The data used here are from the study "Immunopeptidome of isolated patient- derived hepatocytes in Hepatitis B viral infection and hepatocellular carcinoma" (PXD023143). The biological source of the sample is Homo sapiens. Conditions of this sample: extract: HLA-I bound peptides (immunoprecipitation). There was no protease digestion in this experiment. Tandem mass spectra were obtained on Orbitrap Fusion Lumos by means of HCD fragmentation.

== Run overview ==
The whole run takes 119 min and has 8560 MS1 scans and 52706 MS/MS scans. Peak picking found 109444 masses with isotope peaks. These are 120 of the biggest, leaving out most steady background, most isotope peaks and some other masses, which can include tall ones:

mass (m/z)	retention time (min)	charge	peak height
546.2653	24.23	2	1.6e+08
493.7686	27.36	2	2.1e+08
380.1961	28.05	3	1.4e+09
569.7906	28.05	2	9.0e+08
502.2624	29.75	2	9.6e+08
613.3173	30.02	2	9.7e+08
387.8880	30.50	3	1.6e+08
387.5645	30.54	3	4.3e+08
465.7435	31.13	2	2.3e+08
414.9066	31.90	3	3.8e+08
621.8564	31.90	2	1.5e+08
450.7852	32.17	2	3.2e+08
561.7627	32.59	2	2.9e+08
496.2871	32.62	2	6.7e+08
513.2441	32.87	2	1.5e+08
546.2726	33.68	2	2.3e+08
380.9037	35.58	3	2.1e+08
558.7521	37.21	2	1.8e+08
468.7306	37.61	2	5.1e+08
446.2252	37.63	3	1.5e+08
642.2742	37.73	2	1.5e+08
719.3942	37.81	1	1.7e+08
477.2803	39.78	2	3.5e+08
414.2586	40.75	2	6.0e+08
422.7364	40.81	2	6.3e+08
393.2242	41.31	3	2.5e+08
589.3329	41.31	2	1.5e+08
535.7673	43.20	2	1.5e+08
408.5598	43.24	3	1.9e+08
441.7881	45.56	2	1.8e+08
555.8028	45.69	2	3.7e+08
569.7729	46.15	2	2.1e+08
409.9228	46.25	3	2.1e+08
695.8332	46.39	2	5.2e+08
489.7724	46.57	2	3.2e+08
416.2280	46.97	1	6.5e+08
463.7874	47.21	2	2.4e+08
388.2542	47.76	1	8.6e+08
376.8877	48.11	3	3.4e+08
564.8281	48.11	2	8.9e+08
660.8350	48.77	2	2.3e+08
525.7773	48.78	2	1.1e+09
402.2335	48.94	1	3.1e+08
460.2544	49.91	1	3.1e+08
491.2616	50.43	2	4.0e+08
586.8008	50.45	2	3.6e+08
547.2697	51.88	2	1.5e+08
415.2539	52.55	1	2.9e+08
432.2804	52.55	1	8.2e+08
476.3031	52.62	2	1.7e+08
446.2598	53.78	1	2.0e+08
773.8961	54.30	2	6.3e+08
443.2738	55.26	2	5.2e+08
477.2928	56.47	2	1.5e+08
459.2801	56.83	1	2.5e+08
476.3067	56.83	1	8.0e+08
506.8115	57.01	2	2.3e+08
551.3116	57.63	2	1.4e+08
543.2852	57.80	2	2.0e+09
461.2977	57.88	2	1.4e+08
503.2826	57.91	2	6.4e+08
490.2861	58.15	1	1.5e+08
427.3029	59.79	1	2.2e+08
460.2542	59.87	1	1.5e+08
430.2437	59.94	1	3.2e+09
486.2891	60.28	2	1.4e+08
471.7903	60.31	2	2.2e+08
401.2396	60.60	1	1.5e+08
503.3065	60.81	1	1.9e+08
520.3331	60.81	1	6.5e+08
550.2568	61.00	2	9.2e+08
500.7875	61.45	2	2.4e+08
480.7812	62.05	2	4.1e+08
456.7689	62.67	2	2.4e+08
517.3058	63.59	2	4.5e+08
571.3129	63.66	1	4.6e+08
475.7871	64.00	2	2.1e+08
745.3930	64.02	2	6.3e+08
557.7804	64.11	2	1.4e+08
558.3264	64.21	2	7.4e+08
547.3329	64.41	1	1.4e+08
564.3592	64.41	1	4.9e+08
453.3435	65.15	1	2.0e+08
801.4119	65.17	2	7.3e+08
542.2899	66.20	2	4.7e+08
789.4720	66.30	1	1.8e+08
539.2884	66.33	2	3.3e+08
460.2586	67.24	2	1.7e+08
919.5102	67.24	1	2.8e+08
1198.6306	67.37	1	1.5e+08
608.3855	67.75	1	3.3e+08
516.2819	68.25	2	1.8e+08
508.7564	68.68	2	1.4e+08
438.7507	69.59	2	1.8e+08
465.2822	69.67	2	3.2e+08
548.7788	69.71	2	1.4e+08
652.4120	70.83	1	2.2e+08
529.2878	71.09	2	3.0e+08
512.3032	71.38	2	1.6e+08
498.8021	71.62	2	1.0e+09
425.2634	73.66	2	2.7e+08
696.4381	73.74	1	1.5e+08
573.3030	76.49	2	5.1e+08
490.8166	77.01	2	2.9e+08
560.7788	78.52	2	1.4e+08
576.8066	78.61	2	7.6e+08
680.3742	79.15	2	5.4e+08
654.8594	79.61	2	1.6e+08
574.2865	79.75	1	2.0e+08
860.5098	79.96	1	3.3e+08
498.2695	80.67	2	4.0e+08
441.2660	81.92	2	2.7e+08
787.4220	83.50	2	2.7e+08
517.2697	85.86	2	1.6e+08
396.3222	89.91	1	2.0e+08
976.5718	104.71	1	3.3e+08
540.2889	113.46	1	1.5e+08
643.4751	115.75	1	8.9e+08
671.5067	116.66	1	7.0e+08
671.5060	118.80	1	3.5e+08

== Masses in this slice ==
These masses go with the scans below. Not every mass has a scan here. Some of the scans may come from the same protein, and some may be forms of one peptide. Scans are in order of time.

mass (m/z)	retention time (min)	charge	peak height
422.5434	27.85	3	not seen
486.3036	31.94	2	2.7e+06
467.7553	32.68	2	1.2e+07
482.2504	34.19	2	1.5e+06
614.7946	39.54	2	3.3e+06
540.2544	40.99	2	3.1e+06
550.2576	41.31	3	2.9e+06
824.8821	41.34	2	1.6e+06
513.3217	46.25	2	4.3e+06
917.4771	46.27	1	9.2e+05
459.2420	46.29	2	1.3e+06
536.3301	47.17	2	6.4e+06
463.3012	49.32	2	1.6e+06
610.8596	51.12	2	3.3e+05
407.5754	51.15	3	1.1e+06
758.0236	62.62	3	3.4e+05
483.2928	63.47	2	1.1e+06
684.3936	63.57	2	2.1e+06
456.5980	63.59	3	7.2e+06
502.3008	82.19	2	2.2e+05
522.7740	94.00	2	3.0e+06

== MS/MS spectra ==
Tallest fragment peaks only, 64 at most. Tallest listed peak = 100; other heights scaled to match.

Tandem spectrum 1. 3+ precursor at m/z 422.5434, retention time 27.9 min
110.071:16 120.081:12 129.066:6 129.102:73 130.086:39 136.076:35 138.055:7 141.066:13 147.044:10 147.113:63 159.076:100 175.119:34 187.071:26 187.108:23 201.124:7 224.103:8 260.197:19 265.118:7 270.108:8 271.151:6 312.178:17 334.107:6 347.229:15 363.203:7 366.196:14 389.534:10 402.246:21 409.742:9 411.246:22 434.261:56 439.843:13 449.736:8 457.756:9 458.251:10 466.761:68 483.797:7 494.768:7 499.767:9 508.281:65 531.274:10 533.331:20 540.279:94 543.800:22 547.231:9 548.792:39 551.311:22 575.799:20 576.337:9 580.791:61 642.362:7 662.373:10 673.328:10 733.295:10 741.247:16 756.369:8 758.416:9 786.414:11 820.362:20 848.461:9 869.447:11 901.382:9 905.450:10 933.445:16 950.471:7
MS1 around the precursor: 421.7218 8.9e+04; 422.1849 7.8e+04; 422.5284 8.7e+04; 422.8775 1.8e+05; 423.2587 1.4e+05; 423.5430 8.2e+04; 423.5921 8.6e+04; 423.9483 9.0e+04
Match: DAM[+15.9949]NREVSSLK
Reliability: very strong, 99%
Peak annotations: 147.113 y1 +K | 260.197 y2 +L | 347.229 y3 +S | 434.261 y4 +S | 533.331 y5 +V | 662.373 y6 +E | 409.742 y7^2 +R | 466.761 y8^2 +N | 540.279 y9^2 +M[+15.9949] | 575.799 y10^2 +A | 187.071 b2 +DA | 334.107 b3 +M[+15.9949] | 733.295 b6 +NRE | 129.102 y1-H2O | 130.086 y1-NH3 | 457.756 y8-H2O^2 | 458.251 y8-NH3^2 | 508.281 y9-CH4SO^2 | 531.274 y9-H2O^2 | 543.800 y10-CH4SO^2 | 270.108 b3-CH4SO | 901.382 b8-H2O | 159.076 a2 | 187.108 internal VS | 201.124 internal SL | 271.151 internal NR | 547.231 internal M[+15.9949]NRE

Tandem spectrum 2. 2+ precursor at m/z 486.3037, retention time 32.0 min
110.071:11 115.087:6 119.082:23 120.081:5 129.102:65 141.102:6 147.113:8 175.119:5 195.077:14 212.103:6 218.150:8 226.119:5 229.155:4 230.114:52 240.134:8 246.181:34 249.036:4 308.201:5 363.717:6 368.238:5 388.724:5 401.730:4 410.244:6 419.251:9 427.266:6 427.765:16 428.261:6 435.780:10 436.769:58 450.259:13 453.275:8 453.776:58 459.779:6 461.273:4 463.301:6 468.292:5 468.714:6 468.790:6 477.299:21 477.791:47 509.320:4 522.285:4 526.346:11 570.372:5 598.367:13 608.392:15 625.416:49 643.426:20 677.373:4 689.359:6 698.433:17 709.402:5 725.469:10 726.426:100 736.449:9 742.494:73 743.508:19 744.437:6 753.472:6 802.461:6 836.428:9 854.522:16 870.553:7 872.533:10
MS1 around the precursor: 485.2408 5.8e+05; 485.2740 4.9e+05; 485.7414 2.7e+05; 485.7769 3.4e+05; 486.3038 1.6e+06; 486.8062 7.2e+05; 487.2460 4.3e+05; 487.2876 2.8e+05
Match: TQVRLQKV
Reliability: very strong, 99%
Peak annotations: 246.181 y2 +KV | 643.426 y5 +RLQ | 742.494 y6 +V | 870.553 y7 +Q | 435.780 y7^2 | 230.114 b2 +TQ | 598.367 b5 +VRL | 726.426 b6 +Q | 363.717 b6^2 | 854.522 b7 +K | 427.765 b7^2 | 229.155 y2-NH3 | 725.469 y6-NH3 | 427.266 y7-NH3^2 | 212.103 b2-H2O | 709.402 b6-NH3 | 419.251 b7-NH3^2 | 570.372 a5 | 698.433 a6 | 477.299 precursor-H2O^2 | 477.791 precursor-NH3^2 | 526.346 internal RLQK

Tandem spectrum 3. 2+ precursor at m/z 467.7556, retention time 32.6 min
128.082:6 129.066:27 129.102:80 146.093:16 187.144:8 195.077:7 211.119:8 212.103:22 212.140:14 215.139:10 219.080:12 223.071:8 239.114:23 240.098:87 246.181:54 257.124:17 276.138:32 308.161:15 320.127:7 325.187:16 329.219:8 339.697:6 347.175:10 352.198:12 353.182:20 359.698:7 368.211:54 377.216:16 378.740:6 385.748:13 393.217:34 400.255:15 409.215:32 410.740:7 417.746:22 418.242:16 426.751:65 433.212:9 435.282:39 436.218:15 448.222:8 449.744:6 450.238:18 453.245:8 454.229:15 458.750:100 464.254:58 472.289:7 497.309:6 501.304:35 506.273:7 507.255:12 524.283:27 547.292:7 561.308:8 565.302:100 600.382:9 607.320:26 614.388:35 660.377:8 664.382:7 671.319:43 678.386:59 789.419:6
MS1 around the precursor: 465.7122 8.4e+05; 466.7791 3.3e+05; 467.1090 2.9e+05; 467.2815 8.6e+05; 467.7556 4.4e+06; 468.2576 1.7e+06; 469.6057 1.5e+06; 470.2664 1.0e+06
Match: QQLTAM[+15.9949]KV
Reliability: very strong, 99%
Peak annotations: 246.181 y2 +KV | 393.217 y3 +M[+15.9949] | 464.254 y4 +A | 565.302 y5 +T | 678.386 y6 +L | 339.697 y6^2 | 257.124 b2 +QQ | 409.215 b7^2 | 329.219 y3-CH4SO | 400.255 y4-CH4SO | 501.304 y5-CH4SO | 547.292 y5-H2O | 614.388 y6-CH4SO | 660.377 y6-H2O | 789.419 y7-NH3 | 239.114 b2-H2O | 240.098 b2-NH3 | 352.198 b3-H2O | 353.182 b3-NH3 | 453.245 b4-H2O | 454.229 b4-NH3 | 524.283 b5-H2O | 671.319 b6-H2O | 458.750 precursor-H2O^2 | 187.144 internal LT-CO | 215.139 internal LT | 219.080 internal AM[+15.9949] | 276.138 internal M[+15.9949]K | 320.127 internal TAM[+15.9949] | 347.175 internal AM[+15.9949]K | 433.212 internal LTAM[+15.9949] | 448.222 internal TAM[+15.9949]K

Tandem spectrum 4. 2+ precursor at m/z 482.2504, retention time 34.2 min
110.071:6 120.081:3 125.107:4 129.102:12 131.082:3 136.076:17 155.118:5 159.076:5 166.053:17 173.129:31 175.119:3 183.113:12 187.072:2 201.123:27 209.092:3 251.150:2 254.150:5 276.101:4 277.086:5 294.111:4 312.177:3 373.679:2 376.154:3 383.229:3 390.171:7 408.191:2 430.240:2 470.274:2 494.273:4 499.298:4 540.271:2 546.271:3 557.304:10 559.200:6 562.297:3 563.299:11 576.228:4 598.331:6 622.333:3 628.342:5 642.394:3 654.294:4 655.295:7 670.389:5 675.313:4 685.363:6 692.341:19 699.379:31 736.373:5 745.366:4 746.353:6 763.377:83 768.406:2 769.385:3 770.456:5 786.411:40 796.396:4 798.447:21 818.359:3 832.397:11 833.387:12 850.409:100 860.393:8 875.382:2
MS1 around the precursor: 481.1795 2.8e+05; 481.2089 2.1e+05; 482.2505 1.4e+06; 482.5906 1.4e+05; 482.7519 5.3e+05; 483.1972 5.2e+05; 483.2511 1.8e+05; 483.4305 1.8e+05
Match: LSAERLQM[+15.9949]
Reliability: very strong, 99%
Peak annotations: 166.053 y1 +M[+15.9949] | 294.111 y2 +Q | 563.299 y4 +RL | 692.341 y5 +E | 763.377 y6 +A | 850.409 y7 +S | 201.123 b2 +LS | 557.304 b5 +AER | 670.389 b6 +L | 798.447 b7 +Q | 276.101 y2-H2O | 277.086 y2-NH3 | 390.171 y3-NH3 | 499.298 y4-CH4SO | 546.271 y4-NH3 | 628.342 y5-CH4SO | 675.313 y5-NH3 | 699.379 y6-CH4SO | 745.366 y6-H2O | 746.353 y6-NH3 | 373.679 y6-NH3^2 | 786.411 y7-CH4SO | 832.397 y7-H2O | 833.387 y7-NH3 | 183.113 b2-H2O | 254.150 b3-H2O | 173.129 a2 | 642.394 a6 | 770.456 a7 | 131.082 internal SA-CO | 159.076 internal SA | 470.274 internal AERL

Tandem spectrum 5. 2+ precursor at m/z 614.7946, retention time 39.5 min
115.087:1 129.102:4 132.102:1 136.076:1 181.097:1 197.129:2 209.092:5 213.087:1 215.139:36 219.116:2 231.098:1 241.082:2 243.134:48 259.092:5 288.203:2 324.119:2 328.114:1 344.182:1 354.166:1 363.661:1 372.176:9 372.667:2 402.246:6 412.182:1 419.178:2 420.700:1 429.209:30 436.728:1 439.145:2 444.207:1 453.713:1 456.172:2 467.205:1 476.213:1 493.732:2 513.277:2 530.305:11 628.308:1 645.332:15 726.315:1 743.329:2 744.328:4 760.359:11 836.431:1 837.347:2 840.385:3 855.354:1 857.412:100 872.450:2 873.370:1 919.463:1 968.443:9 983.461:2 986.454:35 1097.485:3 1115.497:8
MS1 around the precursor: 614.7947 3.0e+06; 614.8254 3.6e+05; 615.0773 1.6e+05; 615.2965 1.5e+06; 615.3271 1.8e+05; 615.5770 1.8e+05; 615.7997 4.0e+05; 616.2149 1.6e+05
Match: LEEPDDQNRI
Reliability: very strong, 99%
Peak annotations: 132.102 y1 +I | 288.203 y2 +R | 402.246 y3 +N | 530.305 y4 +Q | 645.332 y5 +D | 760.359 y6 +D | 857.412 y7 +P | 429.209 y7^2 | 986.454 y8 +E | 493.732 y8^2 | 1115.497 y9 +E | 243.134 b2 +LE | 372.176 b3 +E | 1097.485 b9 | 513.277 y4-NH3 | 628.308 y5-NH3 | 743.329 y6-NH3 | 840.385 y7-NH3 | 420.700 y7-NH3^2 | 968.443 y8-H2O | 354.166 b3-H2O | 215.139 a2 | 344.182 a3 | 213.087 internal PD | 231.098 internal EE-CO | 241.082 internal EE-H2O | 259.092 internal EE | 328.114 internal PDD | 456.172 internal PDDQ | 726.315 internal PDDQNR

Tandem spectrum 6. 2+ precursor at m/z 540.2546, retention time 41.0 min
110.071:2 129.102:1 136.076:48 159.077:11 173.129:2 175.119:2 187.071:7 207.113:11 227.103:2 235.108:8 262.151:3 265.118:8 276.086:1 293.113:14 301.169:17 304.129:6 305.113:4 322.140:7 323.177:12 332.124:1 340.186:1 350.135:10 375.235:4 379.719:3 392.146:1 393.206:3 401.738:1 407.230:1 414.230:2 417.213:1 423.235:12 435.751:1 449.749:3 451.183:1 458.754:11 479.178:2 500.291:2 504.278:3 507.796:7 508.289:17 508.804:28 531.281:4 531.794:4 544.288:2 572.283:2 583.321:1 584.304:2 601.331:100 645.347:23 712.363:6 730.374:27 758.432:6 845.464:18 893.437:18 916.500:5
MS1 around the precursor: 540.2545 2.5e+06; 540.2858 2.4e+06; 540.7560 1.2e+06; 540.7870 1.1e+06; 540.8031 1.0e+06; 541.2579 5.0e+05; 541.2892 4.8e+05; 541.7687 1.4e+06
Match: DAYEPEISR
Reliability: very strong, 99%
Peak annotations: 175.119 y1 +R | 262.151 y2 +S | 375.235 y3 +I | 504.278 y4 +E | 601.331 y5 +P | 301.169 y5^2 | 730.374 y6 +E | 893.437 y7 +Y | 187.071 b2 +DA | 350.135 b3 +Y | 479.178 b4 +E | 583.321 y5-H2O | 584.304 y5-NH3 | 712.363 y6-H2O | 332.124 b3-H2O | 159.077 a2 | 322.140 a3 | 451.183 a4 | 227.103 internal EP | 265.118 internal YE-CO | 293.113 internal YE | 340.186 internal PEI | 136.076 imm Y
Probable second peptide in the scan: YASLHGRIY (2+), giving 235.108 b2 | 508.289 y4 | 572.283 b5 | 645.347 y5 | 758.432 y6 | 845.464 y7 | 916.500 y8

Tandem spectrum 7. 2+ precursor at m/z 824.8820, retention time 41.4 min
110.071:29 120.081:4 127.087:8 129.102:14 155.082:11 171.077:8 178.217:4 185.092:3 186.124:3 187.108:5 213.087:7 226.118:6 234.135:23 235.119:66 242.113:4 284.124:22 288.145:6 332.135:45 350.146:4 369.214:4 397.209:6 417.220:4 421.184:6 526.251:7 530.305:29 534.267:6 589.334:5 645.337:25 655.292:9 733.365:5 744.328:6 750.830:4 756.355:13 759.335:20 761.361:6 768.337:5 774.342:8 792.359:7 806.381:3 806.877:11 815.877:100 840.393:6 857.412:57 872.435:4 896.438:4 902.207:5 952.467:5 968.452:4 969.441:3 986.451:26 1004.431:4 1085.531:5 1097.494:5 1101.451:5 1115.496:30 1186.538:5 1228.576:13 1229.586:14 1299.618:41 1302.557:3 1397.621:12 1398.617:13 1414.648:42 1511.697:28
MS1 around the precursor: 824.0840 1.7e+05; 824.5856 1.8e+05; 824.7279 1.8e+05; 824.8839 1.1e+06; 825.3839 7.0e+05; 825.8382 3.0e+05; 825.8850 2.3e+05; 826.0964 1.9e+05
Compared with scan 5, this peptide measures about 420.17 Da heavier. The peaks in common include scan 5's y4, y5, y7, y8 and y9. Moved by the same mass: that scan's b3 to 792.359 (b7 here).
Match: HPDALEEPDDQNRI
Reliability: very strong, 99%
Peak annotations: 530.305 y4 | 645.337 y5 +D | 857.412 y7 +PD | 986.451 y8 +E | 1115.496 y9 +E | 1228.576 y10 +L | 1299.618 y11 +A | 1414.648 y12 +D | 1511.697 y13 +P | 756.355 y13^2 | 235.119 b2 +HP | 350.146 b3 +D | 421.184 b4 +A | 534.267 b5 +L | 792.359 b7 +EE | 1004.431 b9 +PD | 759.335 b13^2 | 840.393 y7-NH3 | 968.452 y8-H2O | 1097.494 y9-H2O | 1397.621 y12-NH3 | 332.135 b3-H2O | 774.342 b7-H2O | 1101.451 b10-H2O | 815.877 precursor-H2O^2 | 185.092 internal PD-CO | 213.087 internal PD | 284.124 internal PDA | 397.209 internal PDAL | 526.251 internal PDALE | 655.292 internal PDALEE | 110.071 imm H | 1229.586 y10 M+1 | 1398.617 y12-NH3 M+1

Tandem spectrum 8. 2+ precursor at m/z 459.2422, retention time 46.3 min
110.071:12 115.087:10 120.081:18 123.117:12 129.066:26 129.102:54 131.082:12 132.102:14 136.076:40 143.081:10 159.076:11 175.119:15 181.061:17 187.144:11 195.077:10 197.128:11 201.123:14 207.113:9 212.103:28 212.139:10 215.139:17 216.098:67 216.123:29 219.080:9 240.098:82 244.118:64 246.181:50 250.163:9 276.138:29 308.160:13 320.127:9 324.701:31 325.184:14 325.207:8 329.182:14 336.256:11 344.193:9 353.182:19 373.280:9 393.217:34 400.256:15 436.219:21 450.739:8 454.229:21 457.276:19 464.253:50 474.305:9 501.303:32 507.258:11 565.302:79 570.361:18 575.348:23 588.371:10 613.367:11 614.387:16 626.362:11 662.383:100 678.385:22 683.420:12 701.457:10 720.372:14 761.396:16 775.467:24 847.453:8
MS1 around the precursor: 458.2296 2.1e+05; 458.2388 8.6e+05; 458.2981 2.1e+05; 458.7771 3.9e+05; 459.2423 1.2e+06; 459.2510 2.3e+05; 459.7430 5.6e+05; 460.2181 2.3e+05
Compared with scan 3, this peptide measures about 17.03 Da lighter. The peaks in common include scan 3's y2, y3, y4, y5 and y6. Shifted by that mass: that scan's b2 to 240.098.
Match: [-17.0265]-QQLTAM[+15.9949]KV
Reliability: very strong, 99%
Peak annotations: 246.181 y2 +KV | 393.217 y3 +M[+15.9949] | 464.253 y4 +A | 565.302 y5 +T | 678.385 y6 +L | 240.098 b2 +[-17.0265]-QQ | 353.182 b3 +L | 454.229 b4 +T | 400.256 y4-CH4SO | 501.303 y5-CH4SO | 614.387 y6-CH4SO | 436.219 b4-H2O | 507.258 b5-H2O | 212.103 a2 | 325.184 a3 | 320.127 internal TAM[+15.9949]

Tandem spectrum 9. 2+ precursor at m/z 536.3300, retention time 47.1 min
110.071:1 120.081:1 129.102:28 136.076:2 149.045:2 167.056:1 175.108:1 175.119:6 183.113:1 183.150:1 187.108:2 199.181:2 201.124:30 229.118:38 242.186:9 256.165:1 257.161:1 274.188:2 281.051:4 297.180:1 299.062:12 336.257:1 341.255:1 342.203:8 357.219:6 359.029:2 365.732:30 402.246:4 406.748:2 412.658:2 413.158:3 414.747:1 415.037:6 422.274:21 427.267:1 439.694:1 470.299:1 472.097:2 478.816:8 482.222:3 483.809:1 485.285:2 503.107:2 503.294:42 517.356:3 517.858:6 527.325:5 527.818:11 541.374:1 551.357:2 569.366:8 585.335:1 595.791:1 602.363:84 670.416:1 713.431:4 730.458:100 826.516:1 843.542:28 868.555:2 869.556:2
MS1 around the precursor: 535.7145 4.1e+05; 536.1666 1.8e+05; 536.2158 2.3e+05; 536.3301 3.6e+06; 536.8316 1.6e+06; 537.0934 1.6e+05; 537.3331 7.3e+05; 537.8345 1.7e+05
Match: DLIKVTQVR
Reliability: very strong, 99%
Peak annotations: 175.119 y1 +R | 274.188 y2 +V | 402.246 y3 +Q | 503.294 y4 +T | 602.363 y5 +V | 730.458 y6 +K | 365.732 y6^2 | 843.542 y7 +I | 422.274 y7^2 | 478.816 y8^2 +L | 229.118 b2 +DL | 342.203 b3 +I | 470.299 b4 +K | 569.366 b5 +V | 670.416 b6 +T | 257.161 y2-NH3 | 485.285 y4-H2O | 585.335 y5-NH3 | 713.431 y6-NH3 | 357.219 y6-NH3^2 | 826.516 y7-NH3 | 551.357 b5-H2O | 201.124 a2 | 541.374 a5 | 527.325 precursor-H2O^2 | 527.818 precursor-NH3^2 | 242.186 internal IK | 341.255 internal IKV

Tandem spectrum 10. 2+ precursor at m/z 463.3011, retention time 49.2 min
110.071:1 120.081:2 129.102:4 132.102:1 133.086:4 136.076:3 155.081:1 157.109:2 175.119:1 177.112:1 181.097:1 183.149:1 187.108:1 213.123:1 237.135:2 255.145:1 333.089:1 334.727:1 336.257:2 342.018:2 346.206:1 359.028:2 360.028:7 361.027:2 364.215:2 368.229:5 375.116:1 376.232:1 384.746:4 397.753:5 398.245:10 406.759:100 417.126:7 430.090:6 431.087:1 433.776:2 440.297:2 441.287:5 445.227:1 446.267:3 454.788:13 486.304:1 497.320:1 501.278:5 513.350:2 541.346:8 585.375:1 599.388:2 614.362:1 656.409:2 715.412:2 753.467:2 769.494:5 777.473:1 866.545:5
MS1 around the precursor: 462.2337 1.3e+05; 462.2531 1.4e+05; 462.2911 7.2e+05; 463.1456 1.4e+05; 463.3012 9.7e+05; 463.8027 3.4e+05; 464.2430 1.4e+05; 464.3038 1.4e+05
Match: RGILTPRI
Reliability: very strong, 98%
Peak annotations: 132.102 y1 +I | 486.304 y4 +TPR | 599.388 y5 +L | 769.494 y7 +GI | 440.297 b4 | 541.346 b5 +T | 397.753 b7^2 +PR | 368.229 y3-NH3 | 777.473 b7-NH3 | 513.350 a5 | 454.788 precursor-NH3^2

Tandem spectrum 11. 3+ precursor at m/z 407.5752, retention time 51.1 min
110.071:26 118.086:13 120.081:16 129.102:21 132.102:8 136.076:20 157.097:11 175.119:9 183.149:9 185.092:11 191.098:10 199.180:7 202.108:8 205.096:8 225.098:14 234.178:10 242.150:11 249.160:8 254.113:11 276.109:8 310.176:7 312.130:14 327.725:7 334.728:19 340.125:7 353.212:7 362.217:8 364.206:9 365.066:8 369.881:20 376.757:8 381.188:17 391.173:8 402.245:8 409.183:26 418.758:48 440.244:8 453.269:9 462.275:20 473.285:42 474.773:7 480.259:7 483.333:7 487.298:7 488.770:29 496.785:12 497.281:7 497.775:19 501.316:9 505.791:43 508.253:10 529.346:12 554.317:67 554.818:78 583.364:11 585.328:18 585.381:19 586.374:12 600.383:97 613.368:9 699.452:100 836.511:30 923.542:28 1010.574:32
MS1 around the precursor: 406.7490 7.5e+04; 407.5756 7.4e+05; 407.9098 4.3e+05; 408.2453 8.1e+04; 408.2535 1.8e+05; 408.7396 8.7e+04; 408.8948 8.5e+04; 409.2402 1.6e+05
Match: LPSSHVARLQI
Reliability: very strong, 99%
Peak annotations: 132.102 y1 +I | 529.346 y4 +RLQ | 600.383 y5 +A | 699.452 y6 +V | 836.511 y7 +H | 418.758 y7^2 | 923.542 y8 +S | 462.275 y8^2 | 1010.574 y9 +S | 505.791 y9^2 | 554.317 y10^2 +P | 369.881 y10^3 | 242.150 y2-H2O | 453.269 y8-H2O^2 | 496.785 y9-H2O^2 | 497.281 y9-NH3^2 | 183.149 a2 | 157.097 internal PS-CO | 185.092 internal PS | 225.098 internal SH | 312.130 internal SSH | 409.183 internal PSSH | 508.253 internal PSSHV | 110.071 imm H | 554.818 y10^2 M+1

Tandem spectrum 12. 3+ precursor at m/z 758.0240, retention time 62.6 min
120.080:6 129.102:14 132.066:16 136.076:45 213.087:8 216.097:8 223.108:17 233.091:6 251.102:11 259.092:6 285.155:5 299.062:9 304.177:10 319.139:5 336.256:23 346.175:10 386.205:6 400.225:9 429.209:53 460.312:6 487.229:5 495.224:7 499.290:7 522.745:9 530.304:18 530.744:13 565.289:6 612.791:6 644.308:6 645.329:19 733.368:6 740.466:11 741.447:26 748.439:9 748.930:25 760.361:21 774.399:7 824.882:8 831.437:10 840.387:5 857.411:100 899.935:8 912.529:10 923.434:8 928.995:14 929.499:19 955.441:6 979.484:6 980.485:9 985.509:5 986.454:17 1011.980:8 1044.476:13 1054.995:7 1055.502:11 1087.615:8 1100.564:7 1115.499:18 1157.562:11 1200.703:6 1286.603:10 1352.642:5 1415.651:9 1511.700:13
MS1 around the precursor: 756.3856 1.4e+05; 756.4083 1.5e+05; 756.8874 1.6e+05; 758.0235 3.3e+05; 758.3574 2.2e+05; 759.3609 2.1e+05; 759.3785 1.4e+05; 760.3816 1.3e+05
Against scan 7, this peptide measures about 623.30 Da heavier. Recurring here: that scan's y4, y5, y7, y8, y9 and y13. Shifted by that mass: scan 7's b4 to 1044.476 (b9 here), b5 to 1157.562 (b10 here), b7 to 1415.651 (b12 here).
Match: YSLLM[+15.9949]HPDALEEPDDQNRI
Reliability: very strong, 99%
Peak annotations: 530.304 y4 | 645.329 y5 +D | 760.361 y6 +D | 857.411 y7 +P | 429.209 y7^2 | 986.454 y8 +E | 1115.499 y9 +E | 1511.700 y13 | 824.882 y14^2 +H | 1054.995 y18^2 | 251.102 b2 +YS | 487.229 b8^2 | 1044.476 b9 +A | 522.745 b9^2 | 1157.562 b10 +L | 1286.603 b11 +E | 1415.651 b12 +E | 840.387 y7-NH3 | 233.091 b2-H2O | 346.175 b3-H2O | 955.441 b8-H2O | 980.485 b9-CH4SO | 223.108 a2 | 213.087 internal PD | 259.092 internal EE | 136.076 imm Y | 1055.502 y18^2 M+1

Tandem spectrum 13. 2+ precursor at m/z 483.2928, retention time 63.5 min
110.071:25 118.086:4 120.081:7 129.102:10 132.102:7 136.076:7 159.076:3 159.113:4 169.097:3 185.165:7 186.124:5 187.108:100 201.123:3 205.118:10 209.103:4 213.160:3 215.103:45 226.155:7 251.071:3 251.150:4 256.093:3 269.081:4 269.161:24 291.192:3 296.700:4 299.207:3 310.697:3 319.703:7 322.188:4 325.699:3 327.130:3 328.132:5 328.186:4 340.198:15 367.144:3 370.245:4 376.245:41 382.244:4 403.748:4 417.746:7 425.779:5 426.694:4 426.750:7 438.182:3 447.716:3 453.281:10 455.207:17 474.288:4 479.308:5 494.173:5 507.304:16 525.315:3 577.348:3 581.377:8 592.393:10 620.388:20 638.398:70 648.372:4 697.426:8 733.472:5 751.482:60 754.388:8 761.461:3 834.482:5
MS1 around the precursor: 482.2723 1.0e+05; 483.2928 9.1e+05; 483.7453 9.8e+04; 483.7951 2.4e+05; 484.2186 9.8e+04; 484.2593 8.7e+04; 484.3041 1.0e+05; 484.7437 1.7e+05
Match: DVLGKIAHL
Reliability: very strong, 99%
Peak annotations: 132.102 y1 +L | 269.161 y2 +H | 340.198 y3 +A | 453.281 y4 +I | 581.377 y5 +K | 291.192 y5^2 | 638.398 y6 +G | 319.703 y6^2 | 751.482 y7 +L | 376.245 y7^2 | 425.779 y8^2 +V | 215.103 b2 +DV | 328.186 b3 +L | 697.426 b7 | 834.482 b8 +H | 417.746 b8^2 | 251.150 y2-H2O | 322.188 y3-H2O | 187.108 a2 | 474.288 precursor-H2O^2 | 185.165 internal VL-CO | 186.124 internal GK | 209.103 internal AH | 213.160 internal VL | 299.207 internal LGK | 370.245 internal GKIA | 110.071 imm H

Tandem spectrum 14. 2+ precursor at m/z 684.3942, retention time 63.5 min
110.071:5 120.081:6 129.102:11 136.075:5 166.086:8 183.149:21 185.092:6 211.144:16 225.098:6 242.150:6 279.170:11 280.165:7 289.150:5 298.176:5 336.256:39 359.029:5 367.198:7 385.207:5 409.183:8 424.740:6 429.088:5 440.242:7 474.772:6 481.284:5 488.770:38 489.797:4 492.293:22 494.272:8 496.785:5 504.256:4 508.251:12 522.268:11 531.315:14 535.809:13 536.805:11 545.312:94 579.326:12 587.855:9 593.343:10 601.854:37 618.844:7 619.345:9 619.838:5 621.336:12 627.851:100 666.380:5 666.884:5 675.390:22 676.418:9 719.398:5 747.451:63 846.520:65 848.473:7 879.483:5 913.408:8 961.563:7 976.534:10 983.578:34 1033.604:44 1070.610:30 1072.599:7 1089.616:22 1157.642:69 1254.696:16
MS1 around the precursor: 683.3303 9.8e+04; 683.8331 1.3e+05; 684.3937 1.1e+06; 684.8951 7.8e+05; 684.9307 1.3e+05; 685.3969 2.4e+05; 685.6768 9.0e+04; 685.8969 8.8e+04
Against scan 11, this peptide measures about 147.07 Da heavier. Shifted by that mass: scan 11's y1 to 279.170 (y2 here), y4 to 676.418 (y5 here), y5 to 747.451 (y6 here), y6 to 846.520 (y7 here), y7 to 983.578 (y8 here).
Match: LPSSHVARLQIF
Reliability: very strong, 99%
Peak annotations: 166.086 y1 +F | 279.170 y2 +I | 676.418 y5 +RLQ | 747.451 y6 +A | 846.520 y7 +V | 983.578 y8 +H | 492.293 y8^2 | 1070.610 y9 +S | 535.809 y9^2 | 1157.642 y10 +S | 579.326 y10^2 | 1254.696 y11 +P | 627.851 y11^2 | 211.144 b2 +LP | 298.176 b3 +S | 385.207 b4 +S | 522.268 b5 +H | 621.336 b6 +V | 848.473 b8 +AR | 424.740 b8^2 | 961.563 b9 +L | 481.284 b9^2 | 1089.616 b10 +Q | 545.312 b10^2 | 601.854 b11^2 +I | 618.844 y11-H2O^2 | 280.165 b3-H2O | 367.198 b4-H2O | 504.256 b5-H2O | 1072.599 b10-NH3 | 593.343 b11-NH3^2 | 183.149 a2 | 494.272 a5 | 675.390 precursor-H2O^2 | 185.092 internal PS | 225.098 internal SH | 242.150 internal LQ | 409.183 internal PSSH | 508.251 internal PSSHV | 110.071 imm H | 120.081 imm F | 619.345 y11-H2O^2 M+1

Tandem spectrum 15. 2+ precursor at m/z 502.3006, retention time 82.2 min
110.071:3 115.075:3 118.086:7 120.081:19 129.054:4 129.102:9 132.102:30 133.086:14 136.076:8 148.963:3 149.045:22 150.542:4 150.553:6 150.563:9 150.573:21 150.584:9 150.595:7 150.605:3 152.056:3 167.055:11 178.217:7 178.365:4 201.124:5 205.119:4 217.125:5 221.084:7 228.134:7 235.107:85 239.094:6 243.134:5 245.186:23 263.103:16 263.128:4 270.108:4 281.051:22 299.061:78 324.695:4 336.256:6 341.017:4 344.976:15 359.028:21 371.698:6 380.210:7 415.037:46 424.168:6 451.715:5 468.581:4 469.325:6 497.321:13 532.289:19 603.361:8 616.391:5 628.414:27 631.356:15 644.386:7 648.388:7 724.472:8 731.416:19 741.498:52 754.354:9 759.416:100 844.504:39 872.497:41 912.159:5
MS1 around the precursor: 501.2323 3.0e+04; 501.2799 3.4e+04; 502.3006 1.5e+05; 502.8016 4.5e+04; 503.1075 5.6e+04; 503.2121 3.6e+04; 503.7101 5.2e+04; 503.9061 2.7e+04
Match: DFIRVQLI
Reliability: very strong, 99%
Peak annotations: 132.102 y1 +I | 245.186 y2 +L | 628.414 y5 +RVQ | 741.498 y6 +I | 263.103 b2 +DF | 532.289 b4 +IR | 631.356 b5 +V | 759.416 b6 +Q | 380.210 b6^2 | 872.497 b7 +L | 724.472 y6-NH3 | 371.698 b6-NH3^2 | 235.107 a2 | 603.361 a5 | 731.416 a6 | 844.504 a7 | 228.134 internal VQ | 497.321 internal IRVQ | 120.081 imm F

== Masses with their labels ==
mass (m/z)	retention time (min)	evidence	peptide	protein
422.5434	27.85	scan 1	DAM[+15.9949]NREVSSLK	MYH9
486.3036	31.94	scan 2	TQVRLQKV	THEMIS2
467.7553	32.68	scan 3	QQLTAM[+15.9949]KV	MYH9 (or a close relative)
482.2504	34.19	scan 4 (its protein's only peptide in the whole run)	LSAERLQM[+15.9949]	GSE1 (rests on one peptide)
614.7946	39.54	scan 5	LEEPDDQNRI	FCGR2B
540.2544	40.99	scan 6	DAYEPEISR	SPCS2
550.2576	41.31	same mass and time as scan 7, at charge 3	HPDALEEPDDQNRI	FCGR2B
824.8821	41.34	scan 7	HPDALEEPDDQNRI	FCGR2B
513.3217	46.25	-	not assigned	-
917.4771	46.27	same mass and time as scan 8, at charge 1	[-17.0265]-QQLTAM[+15.9949]KV	MYH9 (or a close relative)
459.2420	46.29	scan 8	[-17.0265]-QQLTAM[+15.9949]KV	MYH9 (or a close relative)
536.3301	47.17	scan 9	DLIKVTQVR	THEMIS2
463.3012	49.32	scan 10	RGILTPRI	MYH9
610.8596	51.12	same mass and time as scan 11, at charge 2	LPSSHVARLQI	SMCHD1
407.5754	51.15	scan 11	LPSSHVARLQI	SMCHD1
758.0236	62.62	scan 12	YSLLM[+15.9949]HPDALEEPDDQNRI	FCGR2B
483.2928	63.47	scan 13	DVLGKIAHL	SMCHD1
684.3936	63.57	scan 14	LPSSHVARLQIF	SMCHD1
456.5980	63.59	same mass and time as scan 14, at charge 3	LPSSHVARLQIF	SMCHD1
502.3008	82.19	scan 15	DFIRVQLI	SMCHD1
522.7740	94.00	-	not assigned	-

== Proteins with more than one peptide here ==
- Scans 1, 3, 8 and 10: 3 peptides of Myosin-9 (MYH9, P35579). These scans cover residues 387-394, 804-811 and 1908-1918 of its 1960 residues. 1 of the peptides could also come from a close relative.
- Scans 2 and 9: 2 peptides of Protein THEMIS2 (THEMIS2, Q5TEJ8). These scans cover residues 48-60 of its 643 residues.
- Scans 5, 7 and 12: 3 peptides of Low affinity immunoglobulin gamma Fc region receptor II-b (FCGR2B, P31994). These scans cover residues 292-310 of its 310 residues.
- Scans 11, 13, 14 and 15: 4 peptides of Structural maintenance of chromosomes flexible hinge domain-containing protein 1 (SMCHD1, A6NHR9). These scans cover residues 1031-1042, 1243-1250 and 1721-1729 of its 2005 residues.